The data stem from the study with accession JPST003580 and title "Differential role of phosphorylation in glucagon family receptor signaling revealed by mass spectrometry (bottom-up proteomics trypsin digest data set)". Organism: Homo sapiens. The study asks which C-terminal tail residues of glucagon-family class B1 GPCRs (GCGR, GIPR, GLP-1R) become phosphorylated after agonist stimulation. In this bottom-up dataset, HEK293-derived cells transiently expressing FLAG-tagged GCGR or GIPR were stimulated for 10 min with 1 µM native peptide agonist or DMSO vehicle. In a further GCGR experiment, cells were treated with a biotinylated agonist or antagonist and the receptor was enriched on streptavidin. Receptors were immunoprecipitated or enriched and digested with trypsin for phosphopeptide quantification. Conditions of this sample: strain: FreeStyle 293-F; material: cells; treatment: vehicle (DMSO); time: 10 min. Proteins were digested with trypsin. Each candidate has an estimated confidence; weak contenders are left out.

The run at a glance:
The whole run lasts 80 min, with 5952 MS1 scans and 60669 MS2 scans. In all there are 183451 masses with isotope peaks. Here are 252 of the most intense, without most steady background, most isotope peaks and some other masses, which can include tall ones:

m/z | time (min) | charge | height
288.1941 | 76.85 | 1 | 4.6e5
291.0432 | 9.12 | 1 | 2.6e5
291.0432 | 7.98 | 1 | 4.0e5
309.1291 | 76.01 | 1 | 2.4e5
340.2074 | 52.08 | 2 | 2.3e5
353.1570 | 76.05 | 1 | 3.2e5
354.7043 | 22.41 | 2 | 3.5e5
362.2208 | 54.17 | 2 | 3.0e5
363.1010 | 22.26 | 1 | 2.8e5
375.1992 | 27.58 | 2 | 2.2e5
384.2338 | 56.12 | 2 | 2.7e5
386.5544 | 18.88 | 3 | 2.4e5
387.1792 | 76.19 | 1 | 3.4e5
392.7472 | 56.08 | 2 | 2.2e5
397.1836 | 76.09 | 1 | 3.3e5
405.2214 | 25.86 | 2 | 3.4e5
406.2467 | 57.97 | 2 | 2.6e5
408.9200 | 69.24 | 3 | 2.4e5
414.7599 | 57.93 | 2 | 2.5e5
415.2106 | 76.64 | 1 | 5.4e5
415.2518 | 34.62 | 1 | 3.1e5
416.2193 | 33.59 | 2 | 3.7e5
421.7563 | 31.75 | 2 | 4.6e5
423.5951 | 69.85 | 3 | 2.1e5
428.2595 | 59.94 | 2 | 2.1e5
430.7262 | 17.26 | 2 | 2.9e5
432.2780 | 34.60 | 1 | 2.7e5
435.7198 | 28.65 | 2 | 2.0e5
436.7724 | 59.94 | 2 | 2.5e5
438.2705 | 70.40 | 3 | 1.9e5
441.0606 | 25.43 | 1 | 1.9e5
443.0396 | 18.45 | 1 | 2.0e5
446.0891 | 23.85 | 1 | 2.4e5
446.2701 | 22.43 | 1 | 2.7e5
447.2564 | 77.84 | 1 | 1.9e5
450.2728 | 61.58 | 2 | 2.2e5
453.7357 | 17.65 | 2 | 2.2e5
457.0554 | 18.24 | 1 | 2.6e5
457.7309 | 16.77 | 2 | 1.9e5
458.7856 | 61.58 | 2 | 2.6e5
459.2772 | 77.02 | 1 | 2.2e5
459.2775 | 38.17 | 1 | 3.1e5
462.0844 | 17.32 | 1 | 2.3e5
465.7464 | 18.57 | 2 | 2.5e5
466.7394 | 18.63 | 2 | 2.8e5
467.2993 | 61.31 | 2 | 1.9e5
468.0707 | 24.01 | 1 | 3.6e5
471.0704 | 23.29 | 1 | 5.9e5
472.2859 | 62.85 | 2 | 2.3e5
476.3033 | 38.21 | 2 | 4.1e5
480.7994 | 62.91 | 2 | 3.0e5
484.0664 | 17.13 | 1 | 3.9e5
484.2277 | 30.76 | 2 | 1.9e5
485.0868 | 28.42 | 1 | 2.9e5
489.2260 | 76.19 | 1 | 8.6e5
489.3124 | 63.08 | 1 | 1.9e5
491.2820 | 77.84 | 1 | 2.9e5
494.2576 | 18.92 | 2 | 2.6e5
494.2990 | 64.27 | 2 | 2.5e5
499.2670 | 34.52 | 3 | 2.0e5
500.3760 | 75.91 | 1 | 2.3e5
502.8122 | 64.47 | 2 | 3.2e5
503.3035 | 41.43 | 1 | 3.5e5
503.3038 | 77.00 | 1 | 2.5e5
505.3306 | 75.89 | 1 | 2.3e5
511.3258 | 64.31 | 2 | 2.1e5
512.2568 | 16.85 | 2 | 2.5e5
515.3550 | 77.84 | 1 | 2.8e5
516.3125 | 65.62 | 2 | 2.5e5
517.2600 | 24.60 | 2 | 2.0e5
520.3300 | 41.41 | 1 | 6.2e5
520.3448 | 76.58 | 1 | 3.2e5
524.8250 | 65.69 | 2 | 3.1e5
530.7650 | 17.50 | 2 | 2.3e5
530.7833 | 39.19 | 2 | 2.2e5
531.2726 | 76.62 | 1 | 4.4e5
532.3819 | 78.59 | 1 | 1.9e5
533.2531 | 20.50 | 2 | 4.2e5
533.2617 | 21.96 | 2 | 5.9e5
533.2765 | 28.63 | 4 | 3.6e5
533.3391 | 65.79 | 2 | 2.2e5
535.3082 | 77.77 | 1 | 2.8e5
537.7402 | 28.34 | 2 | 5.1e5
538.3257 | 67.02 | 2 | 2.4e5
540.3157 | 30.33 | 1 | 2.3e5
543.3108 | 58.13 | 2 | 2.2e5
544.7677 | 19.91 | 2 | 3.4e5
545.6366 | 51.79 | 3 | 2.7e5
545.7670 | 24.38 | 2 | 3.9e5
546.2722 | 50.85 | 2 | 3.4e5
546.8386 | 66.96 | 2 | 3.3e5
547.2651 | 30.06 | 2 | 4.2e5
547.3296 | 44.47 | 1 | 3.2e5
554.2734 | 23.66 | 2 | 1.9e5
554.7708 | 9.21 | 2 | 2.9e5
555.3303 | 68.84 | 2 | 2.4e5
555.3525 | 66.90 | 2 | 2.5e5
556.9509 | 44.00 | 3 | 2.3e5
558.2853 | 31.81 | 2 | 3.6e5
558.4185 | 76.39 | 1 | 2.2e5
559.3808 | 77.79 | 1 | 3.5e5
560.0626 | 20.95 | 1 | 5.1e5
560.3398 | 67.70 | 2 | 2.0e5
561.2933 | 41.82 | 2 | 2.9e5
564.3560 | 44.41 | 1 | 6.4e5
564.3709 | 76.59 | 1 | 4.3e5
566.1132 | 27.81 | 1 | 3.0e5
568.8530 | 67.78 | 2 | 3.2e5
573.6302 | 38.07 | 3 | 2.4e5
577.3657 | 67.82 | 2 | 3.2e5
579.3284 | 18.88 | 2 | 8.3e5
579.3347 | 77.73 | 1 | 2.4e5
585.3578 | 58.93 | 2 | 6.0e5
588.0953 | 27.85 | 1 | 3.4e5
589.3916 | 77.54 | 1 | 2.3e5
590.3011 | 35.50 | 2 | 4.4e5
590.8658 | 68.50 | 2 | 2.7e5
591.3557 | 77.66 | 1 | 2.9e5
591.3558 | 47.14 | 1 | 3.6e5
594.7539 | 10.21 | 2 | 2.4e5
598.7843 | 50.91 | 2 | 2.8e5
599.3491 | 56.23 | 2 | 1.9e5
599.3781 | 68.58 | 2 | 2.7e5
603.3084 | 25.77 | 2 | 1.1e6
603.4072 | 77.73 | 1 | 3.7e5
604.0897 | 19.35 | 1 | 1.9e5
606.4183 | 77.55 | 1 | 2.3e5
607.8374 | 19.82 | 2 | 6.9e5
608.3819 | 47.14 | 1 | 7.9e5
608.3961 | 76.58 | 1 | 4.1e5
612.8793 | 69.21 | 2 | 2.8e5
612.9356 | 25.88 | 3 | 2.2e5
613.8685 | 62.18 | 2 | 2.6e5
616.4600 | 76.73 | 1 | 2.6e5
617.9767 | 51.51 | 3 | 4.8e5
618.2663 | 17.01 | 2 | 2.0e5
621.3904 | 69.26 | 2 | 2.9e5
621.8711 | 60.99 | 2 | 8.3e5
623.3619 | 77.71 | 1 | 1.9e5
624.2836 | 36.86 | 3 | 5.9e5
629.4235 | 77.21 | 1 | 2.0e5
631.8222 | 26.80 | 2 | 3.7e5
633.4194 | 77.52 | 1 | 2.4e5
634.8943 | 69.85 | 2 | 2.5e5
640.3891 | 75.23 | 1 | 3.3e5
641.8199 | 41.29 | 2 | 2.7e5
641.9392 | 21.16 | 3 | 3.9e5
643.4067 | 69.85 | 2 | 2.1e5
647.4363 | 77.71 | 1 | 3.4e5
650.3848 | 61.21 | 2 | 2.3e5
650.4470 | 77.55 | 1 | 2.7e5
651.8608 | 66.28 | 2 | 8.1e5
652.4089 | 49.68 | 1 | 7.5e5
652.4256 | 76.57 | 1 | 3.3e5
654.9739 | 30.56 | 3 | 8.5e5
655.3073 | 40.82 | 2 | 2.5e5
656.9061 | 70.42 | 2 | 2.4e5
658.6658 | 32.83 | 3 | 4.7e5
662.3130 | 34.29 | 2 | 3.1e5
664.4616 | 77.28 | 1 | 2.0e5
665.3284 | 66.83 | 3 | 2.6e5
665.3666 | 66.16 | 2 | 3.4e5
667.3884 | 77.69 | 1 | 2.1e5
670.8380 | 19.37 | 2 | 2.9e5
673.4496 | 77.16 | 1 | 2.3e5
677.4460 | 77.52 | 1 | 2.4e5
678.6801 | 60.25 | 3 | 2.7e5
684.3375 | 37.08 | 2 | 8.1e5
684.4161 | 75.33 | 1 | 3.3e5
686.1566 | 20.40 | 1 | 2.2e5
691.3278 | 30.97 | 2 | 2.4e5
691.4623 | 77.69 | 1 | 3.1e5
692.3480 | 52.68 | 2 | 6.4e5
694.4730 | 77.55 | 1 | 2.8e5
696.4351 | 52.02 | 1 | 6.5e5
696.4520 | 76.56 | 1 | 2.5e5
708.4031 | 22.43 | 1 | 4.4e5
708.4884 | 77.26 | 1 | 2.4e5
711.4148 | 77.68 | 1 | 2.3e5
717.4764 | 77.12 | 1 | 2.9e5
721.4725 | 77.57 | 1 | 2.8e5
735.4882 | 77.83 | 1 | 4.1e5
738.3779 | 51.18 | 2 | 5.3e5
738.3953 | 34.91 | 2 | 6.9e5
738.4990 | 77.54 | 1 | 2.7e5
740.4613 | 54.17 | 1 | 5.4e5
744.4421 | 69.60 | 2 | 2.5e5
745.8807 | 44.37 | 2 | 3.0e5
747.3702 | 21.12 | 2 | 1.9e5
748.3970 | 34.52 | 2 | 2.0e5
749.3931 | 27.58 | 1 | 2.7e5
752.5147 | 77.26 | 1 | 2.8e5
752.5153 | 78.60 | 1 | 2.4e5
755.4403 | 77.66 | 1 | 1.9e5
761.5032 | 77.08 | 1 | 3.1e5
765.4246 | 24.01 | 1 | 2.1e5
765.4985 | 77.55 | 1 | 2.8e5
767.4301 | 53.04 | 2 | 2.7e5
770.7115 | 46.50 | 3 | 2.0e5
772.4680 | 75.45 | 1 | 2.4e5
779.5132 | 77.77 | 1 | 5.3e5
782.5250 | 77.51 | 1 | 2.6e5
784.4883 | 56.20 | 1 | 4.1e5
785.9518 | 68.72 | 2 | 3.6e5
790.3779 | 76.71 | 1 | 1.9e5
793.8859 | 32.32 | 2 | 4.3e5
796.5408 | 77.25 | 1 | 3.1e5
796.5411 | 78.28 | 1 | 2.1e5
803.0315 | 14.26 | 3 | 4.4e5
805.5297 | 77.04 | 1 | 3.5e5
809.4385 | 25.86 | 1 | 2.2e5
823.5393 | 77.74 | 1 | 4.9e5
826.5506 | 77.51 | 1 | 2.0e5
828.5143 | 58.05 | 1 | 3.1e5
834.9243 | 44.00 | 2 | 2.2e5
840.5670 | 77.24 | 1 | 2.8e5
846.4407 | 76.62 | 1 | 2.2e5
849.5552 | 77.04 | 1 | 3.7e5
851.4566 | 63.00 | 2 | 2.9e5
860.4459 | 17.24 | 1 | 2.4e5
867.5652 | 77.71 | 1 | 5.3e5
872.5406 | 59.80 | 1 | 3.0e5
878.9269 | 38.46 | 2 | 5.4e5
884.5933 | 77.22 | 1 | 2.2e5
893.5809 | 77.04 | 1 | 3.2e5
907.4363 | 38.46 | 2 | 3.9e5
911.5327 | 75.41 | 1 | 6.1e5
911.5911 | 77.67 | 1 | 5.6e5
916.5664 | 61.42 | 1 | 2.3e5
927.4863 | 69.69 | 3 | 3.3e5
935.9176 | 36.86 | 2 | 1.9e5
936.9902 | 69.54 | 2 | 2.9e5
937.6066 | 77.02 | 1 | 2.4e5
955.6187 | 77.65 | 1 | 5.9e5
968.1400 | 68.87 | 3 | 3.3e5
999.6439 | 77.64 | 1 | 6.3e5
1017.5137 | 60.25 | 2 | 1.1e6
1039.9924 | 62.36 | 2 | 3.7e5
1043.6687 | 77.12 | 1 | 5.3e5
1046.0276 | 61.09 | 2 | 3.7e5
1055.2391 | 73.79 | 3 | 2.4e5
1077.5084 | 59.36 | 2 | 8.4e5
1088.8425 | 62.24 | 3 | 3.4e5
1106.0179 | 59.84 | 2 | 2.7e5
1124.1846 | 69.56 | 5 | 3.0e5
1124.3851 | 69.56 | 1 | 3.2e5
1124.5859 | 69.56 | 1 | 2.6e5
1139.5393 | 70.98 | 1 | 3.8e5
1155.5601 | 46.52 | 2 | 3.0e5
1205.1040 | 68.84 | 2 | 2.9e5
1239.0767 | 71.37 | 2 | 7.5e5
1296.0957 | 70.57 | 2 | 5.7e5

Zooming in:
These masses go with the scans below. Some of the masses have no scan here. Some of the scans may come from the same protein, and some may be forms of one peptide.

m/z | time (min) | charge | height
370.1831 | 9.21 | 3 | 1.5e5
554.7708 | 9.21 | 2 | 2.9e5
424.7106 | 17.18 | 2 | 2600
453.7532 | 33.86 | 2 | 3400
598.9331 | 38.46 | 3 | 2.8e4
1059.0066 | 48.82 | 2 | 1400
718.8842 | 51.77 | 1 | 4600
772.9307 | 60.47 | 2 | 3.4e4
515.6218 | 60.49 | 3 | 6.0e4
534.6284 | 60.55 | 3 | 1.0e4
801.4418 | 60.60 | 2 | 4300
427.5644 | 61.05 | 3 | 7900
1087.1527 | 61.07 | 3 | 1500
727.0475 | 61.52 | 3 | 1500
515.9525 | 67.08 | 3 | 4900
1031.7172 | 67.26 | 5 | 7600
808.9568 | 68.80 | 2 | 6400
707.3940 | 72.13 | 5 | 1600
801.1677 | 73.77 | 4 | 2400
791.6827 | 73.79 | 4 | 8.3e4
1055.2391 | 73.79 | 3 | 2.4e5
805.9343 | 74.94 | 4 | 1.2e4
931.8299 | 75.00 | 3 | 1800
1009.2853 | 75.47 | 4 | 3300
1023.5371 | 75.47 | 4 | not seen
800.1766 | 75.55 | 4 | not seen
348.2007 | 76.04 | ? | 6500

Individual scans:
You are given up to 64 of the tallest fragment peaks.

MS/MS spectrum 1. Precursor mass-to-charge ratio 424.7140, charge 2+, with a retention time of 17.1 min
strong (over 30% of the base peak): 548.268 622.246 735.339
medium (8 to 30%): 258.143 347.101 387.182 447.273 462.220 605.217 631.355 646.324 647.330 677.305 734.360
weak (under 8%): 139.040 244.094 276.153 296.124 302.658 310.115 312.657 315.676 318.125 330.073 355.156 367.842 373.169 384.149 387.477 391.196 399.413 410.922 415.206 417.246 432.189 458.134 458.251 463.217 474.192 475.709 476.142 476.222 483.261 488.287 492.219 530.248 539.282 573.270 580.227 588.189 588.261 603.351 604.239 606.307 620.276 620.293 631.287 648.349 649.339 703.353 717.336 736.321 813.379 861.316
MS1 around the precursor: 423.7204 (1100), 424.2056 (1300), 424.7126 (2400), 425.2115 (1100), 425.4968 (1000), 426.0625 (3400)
Leading candidate: LLC(cam)GEEK
Est. probability: 95%
From: RAB7A-interacting MON1-CCZ1 complex subunit 1 (RIMOC1, A6NDU8)
Peak assignments: 258.143 y2-18; 276.153 y2; 347.101 C(cam)GE internal; 387.182 y3-18; 462.220 y4; 476.142 C(cam)GEE internal; 573.270 b5; 604.239 y5-18; 605.217 y5-17; 622.246 y5; 717.336 y6-18; 735.339 y6

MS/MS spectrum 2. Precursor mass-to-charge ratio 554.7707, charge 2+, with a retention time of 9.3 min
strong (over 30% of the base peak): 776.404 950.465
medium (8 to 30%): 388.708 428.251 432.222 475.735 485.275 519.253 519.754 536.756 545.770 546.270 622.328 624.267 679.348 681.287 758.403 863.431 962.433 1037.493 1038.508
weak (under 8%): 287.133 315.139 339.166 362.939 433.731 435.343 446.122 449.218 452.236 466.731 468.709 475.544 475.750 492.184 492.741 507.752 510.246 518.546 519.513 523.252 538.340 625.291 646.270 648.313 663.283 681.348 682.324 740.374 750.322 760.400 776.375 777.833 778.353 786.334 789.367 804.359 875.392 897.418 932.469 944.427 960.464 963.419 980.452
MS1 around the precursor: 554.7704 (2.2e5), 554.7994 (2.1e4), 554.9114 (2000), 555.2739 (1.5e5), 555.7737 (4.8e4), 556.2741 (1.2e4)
Leading candidate: ASSSPGHGPPSK
Est. probability: 99%
From: Glucagon receptor (GCGR, P47871)
Peak assignments: 339.166 GPPS internal; 388.708 y8^2+; 428.251 y4; 432.222 y9^2+; 466.731 y10-18^2+; 475.735 y10^2+; 485.275 y5; 510.246 y11-18^2+; 519.253 y11^2+; 519.754 y11^2+ M+1; 545.770 parent-18^2+; 622.328 y6; 624.267 b7; 663.283 b8-18; 679.348 y7; 681.287 b8; 758.403 y8-18; 776.404 y8; 778.353 b9; 863.431 y9; 875.392 b10; 932.469 y10-18; 944.427 b11-18; 950.465 y10; 962.433 b11; 1037.493 y11

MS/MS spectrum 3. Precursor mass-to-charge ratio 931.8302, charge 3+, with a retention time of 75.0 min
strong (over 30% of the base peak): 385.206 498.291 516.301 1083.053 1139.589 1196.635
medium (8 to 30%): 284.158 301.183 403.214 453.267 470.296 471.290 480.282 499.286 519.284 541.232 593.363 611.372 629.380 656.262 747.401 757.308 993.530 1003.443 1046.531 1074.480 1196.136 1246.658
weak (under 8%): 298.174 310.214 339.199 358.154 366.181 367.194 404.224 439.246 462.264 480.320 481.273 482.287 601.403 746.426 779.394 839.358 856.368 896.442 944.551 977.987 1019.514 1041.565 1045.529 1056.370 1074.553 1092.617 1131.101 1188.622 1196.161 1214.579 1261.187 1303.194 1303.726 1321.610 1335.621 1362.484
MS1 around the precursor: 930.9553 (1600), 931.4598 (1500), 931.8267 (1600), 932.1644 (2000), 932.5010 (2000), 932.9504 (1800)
Leading candidate: STLTLIPLLGVHEVVFAFVTDEHAQG
Est. probability: 90%
From: Glucagon receptor (GCGR, P47871)
Peak assignments: 284.158 b3-18; 366.181 FAF internal; 385.206 b4-18; 403.214 b4; 498.291 b5-18; 516.301 b5; 541.232 y5; 611.372 b6-18; 629.380 b6; 656.262 y6; 757.308 y7; 839.358 y8-17; 856.368 y8; 977.987 y18^2+; 1003.443 y9; 1074.480 y10; 1074.553 y20-17^2+; 1083.053 y20^2+; 1139.589 y21^2+; 1196.136 y22^2+; 1196.635 y22^2+ M+1; 1246.658 y23^2+; 1303.194 y24^2+

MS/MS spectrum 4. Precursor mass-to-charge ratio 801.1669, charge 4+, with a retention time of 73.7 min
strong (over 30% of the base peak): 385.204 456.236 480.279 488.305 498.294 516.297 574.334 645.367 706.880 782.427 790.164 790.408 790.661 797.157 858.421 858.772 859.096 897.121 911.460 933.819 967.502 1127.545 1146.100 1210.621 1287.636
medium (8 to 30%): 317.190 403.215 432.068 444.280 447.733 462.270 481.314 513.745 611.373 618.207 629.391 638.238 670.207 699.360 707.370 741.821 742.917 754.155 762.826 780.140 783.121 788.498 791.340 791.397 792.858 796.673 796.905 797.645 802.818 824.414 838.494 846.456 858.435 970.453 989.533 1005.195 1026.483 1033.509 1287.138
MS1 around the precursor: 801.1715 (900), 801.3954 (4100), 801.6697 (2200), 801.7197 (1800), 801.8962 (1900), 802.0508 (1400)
Leading candidate: STLTLIPLLGVHEVVFAFVTDEHAQGTLR with a calcium ion in place of two protons (+37.947 Da); the site is not settled
Est. probability: 40%
From: Glucagon receptor (GCGR, P47871), if the peptide is right
Peak assignments: 385.204 b4-18; 403.215 b4; 447.733 y8-17^2+; 456.236 y8^2+; 488.305 a5; 498.294 b5-18; 513.745 y9^2+; 516.297 b5; 574.334 y5; 611.373 b6-18; 629.391 b6; 645.367 y6; 706.880 b13^2+; 782.427 y7; 796.673 parent-18^4+; 796.905 parent-17^4+; 797.157 parent-17^4+ M+1; 858.435 y23^3+; 858.772 y23^3+ M+1; 911.460 y8; 933.819 y25^3+; 967.502 y26^3+; 970.453 y17-17^2+; 1005.195 y27^3+; 1026.483 y9; 1127.545 y10; 1146.100 b21^2+; 1210.621 b22^2+; 1287.138 y23^2+; 1287.636 y23^2+ M+1

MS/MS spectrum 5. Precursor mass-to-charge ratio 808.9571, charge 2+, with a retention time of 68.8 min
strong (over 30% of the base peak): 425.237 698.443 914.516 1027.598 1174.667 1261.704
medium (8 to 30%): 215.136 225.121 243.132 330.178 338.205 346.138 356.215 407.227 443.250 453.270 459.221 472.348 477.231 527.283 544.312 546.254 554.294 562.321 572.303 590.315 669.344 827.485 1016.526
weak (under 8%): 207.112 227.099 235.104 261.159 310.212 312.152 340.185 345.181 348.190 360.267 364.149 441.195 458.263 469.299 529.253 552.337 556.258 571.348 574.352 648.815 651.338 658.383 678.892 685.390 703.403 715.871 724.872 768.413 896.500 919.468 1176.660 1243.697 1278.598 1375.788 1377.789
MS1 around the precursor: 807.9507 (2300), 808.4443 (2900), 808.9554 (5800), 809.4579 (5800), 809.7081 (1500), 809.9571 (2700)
Leading candidate: ELISFLSEPEILVK
Est. probability: 99%
From: RAB7A-interacting MON1-CCZ1 complex subunit 1 (RIMOC1, A6NDU8)
Peak assignments: 215.136 a2; 225.121 b2-18; 243.132 b2; 261.159 FL internal; 330.178 ISF-18 internal; 338.205 b3-18; 340.185 PEI internal; 348.190 ISF internal; 356.215 b3; 425.237 b4-18; 443.250 b4; 453.270 PEIL internal; 472.348 y4; 477.231 FLSE internal; 552.337 PEILV internal; 562.321 a5; 572.303 b5-18; 590.315 b5; 678.892 y12-18^2+; 685.390 b6-18; 698.443 y6; 703.403 b6; 827.485 y7; 896.500 y8-18; 914.516 y8; 919.468 b8; 1016.526 b9; 1027.598 y9; 1174.667 y10; 1243.697 y11-18; 1261.704 y11

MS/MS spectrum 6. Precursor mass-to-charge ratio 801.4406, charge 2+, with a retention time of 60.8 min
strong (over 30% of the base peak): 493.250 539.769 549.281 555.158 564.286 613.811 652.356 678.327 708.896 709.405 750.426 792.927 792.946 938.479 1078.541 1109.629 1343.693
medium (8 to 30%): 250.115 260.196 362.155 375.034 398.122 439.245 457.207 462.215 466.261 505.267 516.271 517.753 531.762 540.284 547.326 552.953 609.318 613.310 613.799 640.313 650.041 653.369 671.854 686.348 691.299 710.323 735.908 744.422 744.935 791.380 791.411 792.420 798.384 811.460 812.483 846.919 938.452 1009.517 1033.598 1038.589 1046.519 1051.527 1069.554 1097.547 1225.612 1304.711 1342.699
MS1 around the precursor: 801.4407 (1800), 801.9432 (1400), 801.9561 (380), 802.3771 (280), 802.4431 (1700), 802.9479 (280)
Leading candidate: NAIH(cam)ANLFASFVLK
Est. probability: 90%
From: Glucagon receptor (GCGR, P47871)
Peak assignments: 260.196 y2; 493.250 b4; 505.267 b9^2+; 539.769 b10-18^2+; 564.286 b5; 613.310 b11-18^2+; 613.799 b11-17^2+; 652.356 y11^2+; 671.854 b12^2+; 678.327 b6; 708.896 y12^2+; 735.908 y13-17^2+; 744.422 y13^2+; 791.411 b7; 792.927 parent-17^2+; 811.460 y7; 938.479 b8; 1009.517 b9; 1038.589 y9; 1078.541 b10-18; 1109.629 y10; 1225.612 b11-18; 1342.699 b12

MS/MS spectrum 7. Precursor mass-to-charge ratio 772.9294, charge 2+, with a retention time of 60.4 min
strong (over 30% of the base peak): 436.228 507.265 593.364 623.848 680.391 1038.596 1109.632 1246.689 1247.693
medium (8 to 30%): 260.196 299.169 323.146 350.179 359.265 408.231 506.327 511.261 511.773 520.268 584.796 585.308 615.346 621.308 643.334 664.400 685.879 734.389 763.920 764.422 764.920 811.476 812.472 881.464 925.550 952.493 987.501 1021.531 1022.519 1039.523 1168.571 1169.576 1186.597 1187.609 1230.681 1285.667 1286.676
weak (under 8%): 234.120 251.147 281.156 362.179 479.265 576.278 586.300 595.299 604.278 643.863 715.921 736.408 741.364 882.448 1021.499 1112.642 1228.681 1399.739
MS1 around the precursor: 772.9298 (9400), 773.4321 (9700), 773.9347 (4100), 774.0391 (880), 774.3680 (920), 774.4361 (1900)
Relative to scan 6, this peptide measures about 57.02 Da lighter. The peaks in common include that scan's y2, y7, y9 and y10. Shifted by that mass: scan 6's b4 to 436.228, b5 to 507.265, b6 to 621.308, b7 to 734.389, b8 to 881.464.
Leading candidate: NAIHANLFASFVLK
Est. probability: 99%
From: Glucagon receptor (GCGR, P47871)
Peak assignments: 260.196 y2; 281.156 b3-18; 299.169 b3; 323.146 HAN internal; 359.265 y3; 408.231 a4; 436.228 b4; 506.327 y4; 507.265 b5; 511.261 b10-18^2+; 520.268 b10^2+; 584.796 b11-18^2+; 593.364 y5; 604.278 b6-17; 621.308 b6; 623.848 y11^2+; 643.334 b12^2+; 664.400 y6; 680.391 y12^2+; 734.389 b7; 763.920 parent-18^2+; 764.422 parent-17^2+; 764.920 parent-17^2+ M+1; 811.476 y7; 881.464 b8; 952.493 b9; 1038.596 y9; 1039.523 b10; 1109.632 y10; 1169.576 b11-17; 1186.597 b11; 1228.681 y11-18; 1246.689 y11; 1247.693 y11 M+1; 1285.667 b12

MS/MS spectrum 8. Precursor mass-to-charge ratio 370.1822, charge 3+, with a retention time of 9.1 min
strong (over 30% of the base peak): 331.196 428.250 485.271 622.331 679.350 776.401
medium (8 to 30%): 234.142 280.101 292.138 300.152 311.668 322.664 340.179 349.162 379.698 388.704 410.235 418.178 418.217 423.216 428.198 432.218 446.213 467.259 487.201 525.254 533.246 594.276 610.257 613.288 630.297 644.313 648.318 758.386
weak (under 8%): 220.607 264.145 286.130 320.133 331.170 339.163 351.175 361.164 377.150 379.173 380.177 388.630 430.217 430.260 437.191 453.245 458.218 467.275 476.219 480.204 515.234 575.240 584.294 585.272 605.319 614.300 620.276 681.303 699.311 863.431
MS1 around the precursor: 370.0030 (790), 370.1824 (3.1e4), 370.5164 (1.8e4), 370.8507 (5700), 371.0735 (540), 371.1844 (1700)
Same neutral mass as scan 2, at another charge and at about the same time. Shared peaks include scan 2's y4, y5, y6, y7, y8, y8^2+, y9 and y9^2+.
Leading candidate: ASSSPGHGPPSK
Est. probability: 99%
From: Glucagon receptor (GCGR, P47871)
Peak assignments: 234.142 y2; 292.138 PGH internal; 311.668 y6^2+; 331.170 y7-18^2+; 331.196 y3; 339.163 GPPS internal; 340.179 y7^2+; 349.162 PGHG internal; 379.173 SPGH internal; 379.698 y8-18^2+; 388.704 y8^2+; 410.235 y4-18; 423.216 y9-18^2+; 428.250 y4; 432.218 y9^2+; 446.213 PGHGP internal; 467.259 y5-18; 485.271 y5; 622.331 y6; 679.350 y7; 758.386 y8-18; 776.401 y8; 863.431 y9

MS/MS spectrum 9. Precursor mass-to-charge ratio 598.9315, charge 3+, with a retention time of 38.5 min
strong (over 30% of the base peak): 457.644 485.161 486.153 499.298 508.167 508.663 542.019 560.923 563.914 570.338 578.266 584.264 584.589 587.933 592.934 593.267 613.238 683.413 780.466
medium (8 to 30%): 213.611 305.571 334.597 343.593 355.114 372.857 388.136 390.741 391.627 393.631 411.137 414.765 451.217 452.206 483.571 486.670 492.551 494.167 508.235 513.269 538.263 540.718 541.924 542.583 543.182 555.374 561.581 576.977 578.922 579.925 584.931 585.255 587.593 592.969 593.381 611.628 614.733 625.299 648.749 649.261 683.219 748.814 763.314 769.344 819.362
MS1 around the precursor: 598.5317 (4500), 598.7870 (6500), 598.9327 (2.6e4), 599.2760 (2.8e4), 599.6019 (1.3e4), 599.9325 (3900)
Leading candidate: GGGSQDSSAETPLAGGLPR with a calcium ion in place of two protons (+37.947 Da) (unlocalised)
Est. probability: 40%
From: Glucagon receptor (GCGR, P47871), if the peptide is right
Peak assignments: 390.741 y8^2+; 485.161 b6-17; 499.298 y5; 560.923 y17^3+; 570.338 y6; 579.925 y18^3+; 592.934 parent-18^3+; 593.267 parent-17^3+; 683.413 y7; 780.466 y8

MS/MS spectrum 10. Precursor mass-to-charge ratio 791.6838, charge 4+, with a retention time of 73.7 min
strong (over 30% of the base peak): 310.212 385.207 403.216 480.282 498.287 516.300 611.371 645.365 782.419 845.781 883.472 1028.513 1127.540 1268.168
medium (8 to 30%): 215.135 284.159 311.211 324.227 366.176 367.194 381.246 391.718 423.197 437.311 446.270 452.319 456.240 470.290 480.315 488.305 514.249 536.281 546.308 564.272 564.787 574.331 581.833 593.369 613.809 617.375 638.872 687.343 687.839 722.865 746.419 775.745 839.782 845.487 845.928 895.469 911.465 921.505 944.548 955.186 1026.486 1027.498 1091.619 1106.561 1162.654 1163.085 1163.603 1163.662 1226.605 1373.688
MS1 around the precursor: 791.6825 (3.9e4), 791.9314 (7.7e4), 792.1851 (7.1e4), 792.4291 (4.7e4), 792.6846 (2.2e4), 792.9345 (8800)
Compared with scan 3, the neutral mass is about 370.24 Da heavier. The peaks in common include that scan's b4 and b5. Shifted by that mass: scan 3's y5 to 911.465 (y8 here), y6 to 1026.486 (y9 here), y7 to 1127.540 (y10 here), y8 to 1226.605 (y11 here), y9 to 1373.688 (y12 here).
Leading candidate: STLTLIPLLGVHEVVFAFVTDEHAQGTLR
Est. probability: 99%
From: Glucagon receptor (GCGR, P47871)
Peak assignments: 284.159 b3-18; 324.227 LIP internal; 366.176 VHE internal; 381.246 PLLG internal; 385.207 b4-18; 391.718 y7^2+; 403.216 b4; 423.197 GVHE internal; 437.311 LIPL internal; 446.270 y4; 456.240 y8^2+; 480.315 PLLGV internal; 488.305 a5; 498.287 b5-18; 516.300 b5; 564.272 y10^2+; 574.331 y5; 611.371 b6-18; 613.809 y11^2+; 617.375 PLLGVH internal; 645.365 y6; 687.343 y12^2+; 687.839 y12^2+ M+1; 722.865 y13^2+; 775.745 y21^3+; 782.419 y7; 845.781 y23^3+; 845.928 y15^2+; 883.472 y24^3+; 895.469 y16^2+; 911.465 y8; 1026.486 y9; 1027.498 y9 M+1; 1028.513 y18^2+; 1106.561 y20^2+; 1127.540 y10; 1163.085 y21^2+; 1226.605 y11; 1268.168 y23^2+; 1373.688 y12

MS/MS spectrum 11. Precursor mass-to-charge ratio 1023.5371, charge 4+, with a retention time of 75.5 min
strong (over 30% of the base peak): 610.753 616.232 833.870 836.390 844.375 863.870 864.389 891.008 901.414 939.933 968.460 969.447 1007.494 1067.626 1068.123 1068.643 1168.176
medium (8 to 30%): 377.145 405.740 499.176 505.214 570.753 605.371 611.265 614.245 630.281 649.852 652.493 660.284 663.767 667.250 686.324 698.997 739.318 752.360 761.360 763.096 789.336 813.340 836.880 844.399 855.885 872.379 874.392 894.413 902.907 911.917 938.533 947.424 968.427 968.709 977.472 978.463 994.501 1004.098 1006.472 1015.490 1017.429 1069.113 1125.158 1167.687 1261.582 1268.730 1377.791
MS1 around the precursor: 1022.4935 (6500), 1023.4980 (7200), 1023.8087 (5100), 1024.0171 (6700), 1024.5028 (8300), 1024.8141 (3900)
Leading candidate: MYSSFQVMYTVGYSLSLGALLLALAILGGLSKLH(cam)C(cam)TR
Est. probability: 35%
From: Glucagon receptor (GCGR, P47871), if the peptide is right
Peak assignments: 616.232 b5; 630.281 y4; 649.852 y11^2+; 938.533 y17-17^2+; 1067.626 y20^2+; 1068.123 y20^2+ M+1; 1167.687 y22^2+; 1377.791 y26^2+

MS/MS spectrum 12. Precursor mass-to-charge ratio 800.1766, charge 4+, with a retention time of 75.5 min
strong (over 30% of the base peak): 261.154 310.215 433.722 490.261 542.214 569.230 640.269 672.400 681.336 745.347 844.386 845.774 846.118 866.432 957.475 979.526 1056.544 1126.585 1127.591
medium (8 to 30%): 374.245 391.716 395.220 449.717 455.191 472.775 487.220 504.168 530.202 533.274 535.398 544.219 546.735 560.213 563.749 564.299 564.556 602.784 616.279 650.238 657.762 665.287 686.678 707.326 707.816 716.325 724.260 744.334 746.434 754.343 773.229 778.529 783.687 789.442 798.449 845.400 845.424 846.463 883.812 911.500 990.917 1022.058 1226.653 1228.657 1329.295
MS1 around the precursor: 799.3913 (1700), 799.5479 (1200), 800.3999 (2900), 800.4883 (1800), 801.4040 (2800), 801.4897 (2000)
Leading candidate: none found

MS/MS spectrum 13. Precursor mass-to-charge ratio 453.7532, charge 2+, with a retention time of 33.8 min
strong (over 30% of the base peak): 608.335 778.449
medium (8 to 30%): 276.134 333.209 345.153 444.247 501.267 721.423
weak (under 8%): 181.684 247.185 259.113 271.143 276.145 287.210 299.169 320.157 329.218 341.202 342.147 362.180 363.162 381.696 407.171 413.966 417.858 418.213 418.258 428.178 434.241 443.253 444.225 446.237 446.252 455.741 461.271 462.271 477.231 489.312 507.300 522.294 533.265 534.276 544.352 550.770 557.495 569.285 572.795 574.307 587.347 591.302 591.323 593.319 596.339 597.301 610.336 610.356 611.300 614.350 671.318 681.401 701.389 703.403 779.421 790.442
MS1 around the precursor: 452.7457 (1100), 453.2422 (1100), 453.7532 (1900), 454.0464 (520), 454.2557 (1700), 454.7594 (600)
Leading candidate: (cam)-AGIFQSVK
Est. probability: 90%
From: Cytochrome c oxidase subunit 6C (COX6C, P09669)
Peak assignments: 276.134 FQ internal; 299.169 b3; 333.209 y3; 345.153 FQS-18 internal; 363.162 FQS internal; 443.253 y4-18; 444.247 y4-17; 446.237 b4; 461.271 y4; 574.307 b5; 591.323 y5-17; 608.335 y5; 703.403 y6-18; 721.423 y6; 778.449 y7

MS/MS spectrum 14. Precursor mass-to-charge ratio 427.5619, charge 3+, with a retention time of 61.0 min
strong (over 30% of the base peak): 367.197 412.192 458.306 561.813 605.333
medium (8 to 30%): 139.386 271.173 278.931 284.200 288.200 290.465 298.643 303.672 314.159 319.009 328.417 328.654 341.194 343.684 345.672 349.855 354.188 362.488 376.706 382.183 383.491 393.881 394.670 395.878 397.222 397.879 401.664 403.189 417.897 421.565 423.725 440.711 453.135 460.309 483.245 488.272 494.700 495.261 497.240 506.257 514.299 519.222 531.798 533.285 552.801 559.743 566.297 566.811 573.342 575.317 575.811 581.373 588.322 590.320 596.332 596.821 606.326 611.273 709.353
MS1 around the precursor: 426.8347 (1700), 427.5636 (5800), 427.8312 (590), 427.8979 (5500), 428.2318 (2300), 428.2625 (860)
Leading candidate: no peptide assigned

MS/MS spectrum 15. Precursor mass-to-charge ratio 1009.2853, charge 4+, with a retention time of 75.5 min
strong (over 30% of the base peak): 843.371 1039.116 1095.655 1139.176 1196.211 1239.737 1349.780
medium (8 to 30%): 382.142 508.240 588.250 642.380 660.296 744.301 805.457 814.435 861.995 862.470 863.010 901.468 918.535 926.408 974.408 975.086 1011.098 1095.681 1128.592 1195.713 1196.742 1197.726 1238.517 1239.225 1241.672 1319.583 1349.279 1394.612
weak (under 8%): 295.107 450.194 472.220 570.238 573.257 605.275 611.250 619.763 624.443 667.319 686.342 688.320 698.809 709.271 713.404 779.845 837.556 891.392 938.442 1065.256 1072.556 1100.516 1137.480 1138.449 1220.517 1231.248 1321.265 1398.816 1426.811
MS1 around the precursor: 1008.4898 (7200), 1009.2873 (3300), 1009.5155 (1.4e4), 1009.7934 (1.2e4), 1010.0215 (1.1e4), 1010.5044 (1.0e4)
Leading candidate: MYSSFQVMYTVGYSLSLGALLLALAILGGLSKLHC(cam)TR
Est. probability: 99%
From: Glucagon receptor (GCGR, P47871)
Peak assignments: 295.107 b2; 382.142 b3; 450.194 SSFQ internal; 573.257 y4; 686.342 y5; 713.404 y13^2+; 744.301 b6; 805.457 y15^2+; 814.435 y6; 843.371 b7; 861.995 y16^2+; 901.468 y7; 918.535 y17^2+; 974.408 b8; 975.086 y18^2+; 1039.116 y20^2+; 1095.655 y21^2+; 1128.592 y10; 1137.480 b9; 1139.176 y22^2+; 1195.713 y23^2+; 1220.517 b10-18; 1238.517 b10; 1239.225 y24^2+; 1239.737 y24^2+ M+1; 1241.672 y11; 1319.583 b11-18; 1349.279 y26^2+; 1394.612 b12; 1398.816 y27^2+

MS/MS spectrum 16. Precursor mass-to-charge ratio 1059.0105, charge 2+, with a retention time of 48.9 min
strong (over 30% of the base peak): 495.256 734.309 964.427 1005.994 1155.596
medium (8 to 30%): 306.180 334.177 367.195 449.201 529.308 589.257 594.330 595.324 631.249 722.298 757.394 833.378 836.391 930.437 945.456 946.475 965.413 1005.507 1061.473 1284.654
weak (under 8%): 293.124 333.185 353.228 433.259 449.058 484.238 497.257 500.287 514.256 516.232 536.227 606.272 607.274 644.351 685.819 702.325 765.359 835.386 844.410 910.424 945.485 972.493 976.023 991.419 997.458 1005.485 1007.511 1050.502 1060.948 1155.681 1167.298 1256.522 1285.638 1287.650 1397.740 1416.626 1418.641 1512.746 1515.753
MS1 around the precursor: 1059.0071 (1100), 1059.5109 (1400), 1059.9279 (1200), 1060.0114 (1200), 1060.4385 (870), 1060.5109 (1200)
Leading candidate: (cam)-FDSNNVVLIEDNGNPVGTR
Est. probability: 40%
From: Large ribosomal subunit protein uL14m (MRPL14, Q6P1L8), if the peptide is right
Peak assignments: 333.185 y3; 529.308 y5; 734.309 b6; 833.378 b7; 1050.502 parent-17^2+; 1284.654 y12

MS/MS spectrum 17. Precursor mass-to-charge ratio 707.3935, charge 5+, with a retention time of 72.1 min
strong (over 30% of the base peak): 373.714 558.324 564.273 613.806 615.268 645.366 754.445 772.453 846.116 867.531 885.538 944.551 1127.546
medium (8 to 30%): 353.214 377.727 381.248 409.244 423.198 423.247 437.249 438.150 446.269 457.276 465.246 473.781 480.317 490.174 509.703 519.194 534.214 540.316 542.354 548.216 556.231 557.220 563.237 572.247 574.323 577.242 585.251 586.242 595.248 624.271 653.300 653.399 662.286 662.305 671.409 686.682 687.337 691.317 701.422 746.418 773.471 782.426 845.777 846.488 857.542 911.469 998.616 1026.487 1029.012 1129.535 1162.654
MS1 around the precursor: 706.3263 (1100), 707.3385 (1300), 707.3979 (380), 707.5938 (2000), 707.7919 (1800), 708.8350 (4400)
Leading candidate: (cam)-LAKSTLTLIPLLGVHEVVFAFVTDEHAQGTLR
Est. probability: 40%
From: Glucagon receptor (GCGR, P47871), if the peptide is right
Peak assignments: 353.214 b3-17; 377.727 b7-18^2+; 381.248 PLLG internal; 423.198 GVHE internal; 446.269 y4; 457.276 b4; 465.246 VHEV internal; 480.317 PLLGV internal; 540.316 b5-18; 558.324 b5; 564.273 y10^2+; 574.323 y5; 613.806 y11^2+; 645.366 y6; 653.399 b6-18; 671.409 b6; 687.337 y12^2+; 754.445 b7-18; 772.453 b7; 782.426 y7; 845.777 y23^3+; 846.116 y23^3+ M+1; 857.542 a8; 867.531 b8-18; 885.538 b8; 911.469 y8; 998.616 b9; 1026.487 y9; 1127.546 y10

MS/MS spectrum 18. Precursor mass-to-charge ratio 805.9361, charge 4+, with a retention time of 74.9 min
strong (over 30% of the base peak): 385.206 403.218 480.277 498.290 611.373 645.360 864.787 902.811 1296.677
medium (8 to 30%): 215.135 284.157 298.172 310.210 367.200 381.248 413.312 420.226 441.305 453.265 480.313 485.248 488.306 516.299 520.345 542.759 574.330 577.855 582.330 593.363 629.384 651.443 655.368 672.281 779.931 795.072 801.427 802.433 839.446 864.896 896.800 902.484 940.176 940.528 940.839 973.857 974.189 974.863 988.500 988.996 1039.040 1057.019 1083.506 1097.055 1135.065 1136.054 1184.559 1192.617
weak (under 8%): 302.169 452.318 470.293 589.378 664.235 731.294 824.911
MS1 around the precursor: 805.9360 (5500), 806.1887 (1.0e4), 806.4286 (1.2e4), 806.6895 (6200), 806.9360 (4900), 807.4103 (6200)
Leading candidate: STLTLIPLLGVHEVVFAFVTDEH(cam)AQGTLR
Est. probability: 40%
From: Glucagon receptor (GCGR, P47871), if the peptide is right
Peak assignments: 284.157 b3-18; 302.169 b3; 381.248 PLLG internal; 385.206 b4-18; 403.218 b4; 420.226 y7^2+; 441.305 LTLI internal; 480.313 PLLGV internal; 488.306 a5; 498.290 b5-18; 516.299 b5; 574.330 y5; 611.373 b6-18; 629.384 b6; 645.360 y6; 801.427 parent-18^4+; 824.911 y14^2+; 839.446 y7; 864.787 y23^3+; 902.484 y24^3+; 902.811 y24^3+ M+1; 940.176 y25^3+; 973.857 y26^3+; 974.189 y26^3+ M+1; 988.500 y17^2+; 988.996 y17^2+ M+1; 1057.019 y18^2+; 1083.506 y9; 1135.065 y20^2+; 1184.559 y10; 1296.677 y23^2+

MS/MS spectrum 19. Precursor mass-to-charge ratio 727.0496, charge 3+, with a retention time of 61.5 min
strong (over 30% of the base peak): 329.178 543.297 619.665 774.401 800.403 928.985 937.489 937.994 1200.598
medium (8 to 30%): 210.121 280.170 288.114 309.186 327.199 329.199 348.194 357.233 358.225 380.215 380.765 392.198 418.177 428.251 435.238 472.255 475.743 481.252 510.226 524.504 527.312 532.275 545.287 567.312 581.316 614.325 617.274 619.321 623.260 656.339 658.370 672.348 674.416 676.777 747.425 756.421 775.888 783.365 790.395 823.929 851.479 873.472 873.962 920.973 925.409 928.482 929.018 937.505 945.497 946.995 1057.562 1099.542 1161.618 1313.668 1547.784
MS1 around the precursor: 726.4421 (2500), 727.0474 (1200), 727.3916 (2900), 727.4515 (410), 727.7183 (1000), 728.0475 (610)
Leading candidate: no reliable match

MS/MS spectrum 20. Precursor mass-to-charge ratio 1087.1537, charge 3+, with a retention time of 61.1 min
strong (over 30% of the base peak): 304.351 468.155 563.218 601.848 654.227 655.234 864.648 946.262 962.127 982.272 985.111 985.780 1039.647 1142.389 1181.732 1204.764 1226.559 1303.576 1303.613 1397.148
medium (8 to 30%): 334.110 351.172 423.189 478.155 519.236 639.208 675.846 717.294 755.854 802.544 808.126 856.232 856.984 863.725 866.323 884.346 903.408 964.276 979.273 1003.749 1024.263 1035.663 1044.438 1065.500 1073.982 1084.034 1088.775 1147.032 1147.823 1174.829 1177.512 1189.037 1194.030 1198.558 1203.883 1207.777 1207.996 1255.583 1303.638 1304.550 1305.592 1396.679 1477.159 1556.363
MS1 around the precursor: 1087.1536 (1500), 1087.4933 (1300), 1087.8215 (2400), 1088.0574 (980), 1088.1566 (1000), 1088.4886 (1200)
Leading candidate: (cam)-YSC(cam)WPDTPANTTANISC(cam)PWYLPWHHK
Est. probability: 35%
From: Glucagon receptor (GCGR, P47871), if the peptide is right
Peak assignments: 468.155 b3; 654.227 b4; 755.854 y11^2+; 866.323 b6; 1147.032 y19^2+; 1303.613 y22^2+; 1396.679 y23^2+

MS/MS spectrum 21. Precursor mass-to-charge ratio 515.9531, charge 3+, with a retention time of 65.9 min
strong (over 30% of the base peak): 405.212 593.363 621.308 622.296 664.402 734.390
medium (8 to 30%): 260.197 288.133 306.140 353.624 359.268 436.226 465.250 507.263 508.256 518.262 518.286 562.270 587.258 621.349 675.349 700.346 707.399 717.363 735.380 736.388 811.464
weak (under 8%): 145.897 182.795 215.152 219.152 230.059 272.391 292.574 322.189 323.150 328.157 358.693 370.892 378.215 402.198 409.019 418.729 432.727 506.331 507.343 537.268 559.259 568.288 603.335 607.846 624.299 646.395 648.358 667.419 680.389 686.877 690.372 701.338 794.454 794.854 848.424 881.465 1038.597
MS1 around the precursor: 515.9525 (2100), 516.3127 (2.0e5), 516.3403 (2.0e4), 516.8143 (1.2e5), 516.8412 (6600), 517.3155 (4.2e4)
Leading candidate: NAIHANLFASFVLK picked at isotope +1
Est. probability: 90%
From: Glucagon receptor (GCGR, P47871)
Peak assignments: 260.197 y2; 358.693 b7-18^2+; 359.268 y3; 405.212 ASFV internal; 432.727 b8-17^2+; 436.226 b4; 506.331 y4; 507.263 b5; 593.363 y5; 621.308 b6; 646.395 y6-18; 664.402 y6; 680.389 y12^2+; 707.399 y13-17^2+; 717.363 b7-17; 734.390 b7; 794.454 y7-17; 811.464 y7; 881.465 b8; 1038.597 y9

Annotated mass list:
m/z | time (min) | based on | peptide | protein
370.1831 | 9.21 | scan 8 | ASSSPGHGPPSK | GCGR
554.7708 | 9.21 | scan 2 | ASSSPGHGPPSK | GCGR
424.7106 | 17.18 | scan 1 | LLC(cam)GEEK | RIMOC1
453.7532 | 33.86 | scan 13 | (cam)-AGIFQSVK | COX6C
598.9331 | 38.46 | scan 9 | GGGSQDSSAETPLAGGLPR with a calcium ion in place of two protons (+37.947 Da) (unlocalised) (only a guess) | GCGR, if the peptide is right
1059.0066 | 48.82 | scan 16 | (cam)-FDSNNVVLIEDNGNPVGTR (only a guess) | MRPL14, if the peptide is right
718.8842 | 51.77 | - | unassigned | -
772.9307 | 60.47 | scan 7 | NAIHANLFASFVLK | GCGR
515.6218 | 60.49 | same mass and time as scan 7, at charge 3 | NAIHANLFASFVLK | GCGR
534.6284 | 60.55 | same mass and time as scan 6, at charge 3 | NAIH(cam)ANLFASFVLK | GCGR
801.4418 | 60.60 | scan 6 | NAIH(cam)ANLFASFVLK | GCGR
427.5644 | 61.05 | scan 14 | unassigned | -
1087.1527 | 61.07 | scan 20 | (cam)-YSC(cam)WPDTPANTTANISC(cam)PWYLPWHHK (only a guess) | GCGR, if the peptide is right
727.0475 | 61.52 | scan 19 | unassigned | -
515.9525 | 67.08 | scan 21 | NAIHANLFASFVLK picked at isotope +1 | GCGR
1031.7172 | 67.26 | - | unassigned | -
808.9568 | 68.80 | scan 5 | ELISFLSEPEILVK | RIMOC1
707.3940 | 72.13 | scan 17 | (cam)-LAKSTLTLIPLLGVHEVVFAFVTDEHAQGTLR (only a guess) | GCGR, if the peptide is right
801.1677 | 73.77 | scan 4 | STLTLIPLLGVHEVVFAFVTDEHAQGTLR + a calcium ion in place of two protons (+37.947 Da) (site open) (only a guess) | GCGR, if the peptide is right
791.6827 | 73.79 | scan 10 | STLTLIPLLGVHEVVFAFVTDEHAQGTLR | GCGR
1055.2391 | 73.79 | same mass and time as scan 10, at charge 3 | STLTLIPLLGVHEVVFAFVTDEHAQGTLR | GCGR
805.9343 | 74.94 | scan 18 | STLTLIPLLGVHEVVFAFVTDEH(cam)AQGTLR (only a guess) | GCGR, if the peptide is right
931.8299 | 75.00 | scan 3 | STLTLIPLLGVHEVVFAFVTDEHAQG | GCGR
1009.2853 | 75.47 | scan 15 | MYSSFQVMYTVGYSLSLGALLLALAILGGLSKLHC(cam)TR | GCGR
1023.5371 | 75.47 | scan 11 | MYSSFQVMYTVGYSLSLGALLLALAILGGLSKLH(cam)C(cam)TR (only a guess) | GCGR, if the peptide is right
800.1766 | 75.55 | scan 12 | unassigned | -
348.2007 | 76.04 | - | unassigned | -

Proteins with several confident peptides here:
- Scans 1 and 5: 2 peptides of RAB7A-interacting MON1-CCZ1 complex subunit 1 (RIMOC1, A6NDU8). These scans cover residues 49-55 and 98-111 of its 294 residues.
- Scans 2, 3, 6, 7, 8, 10, 15 and 21: 5 peptides of Glucagon receptor (GCGR, P47871). These scans cover residues 137-187, 350-378 and 435-446 of its 477 residues. Scans 4, 9, 11, 17, 18 and 20 may belong here too.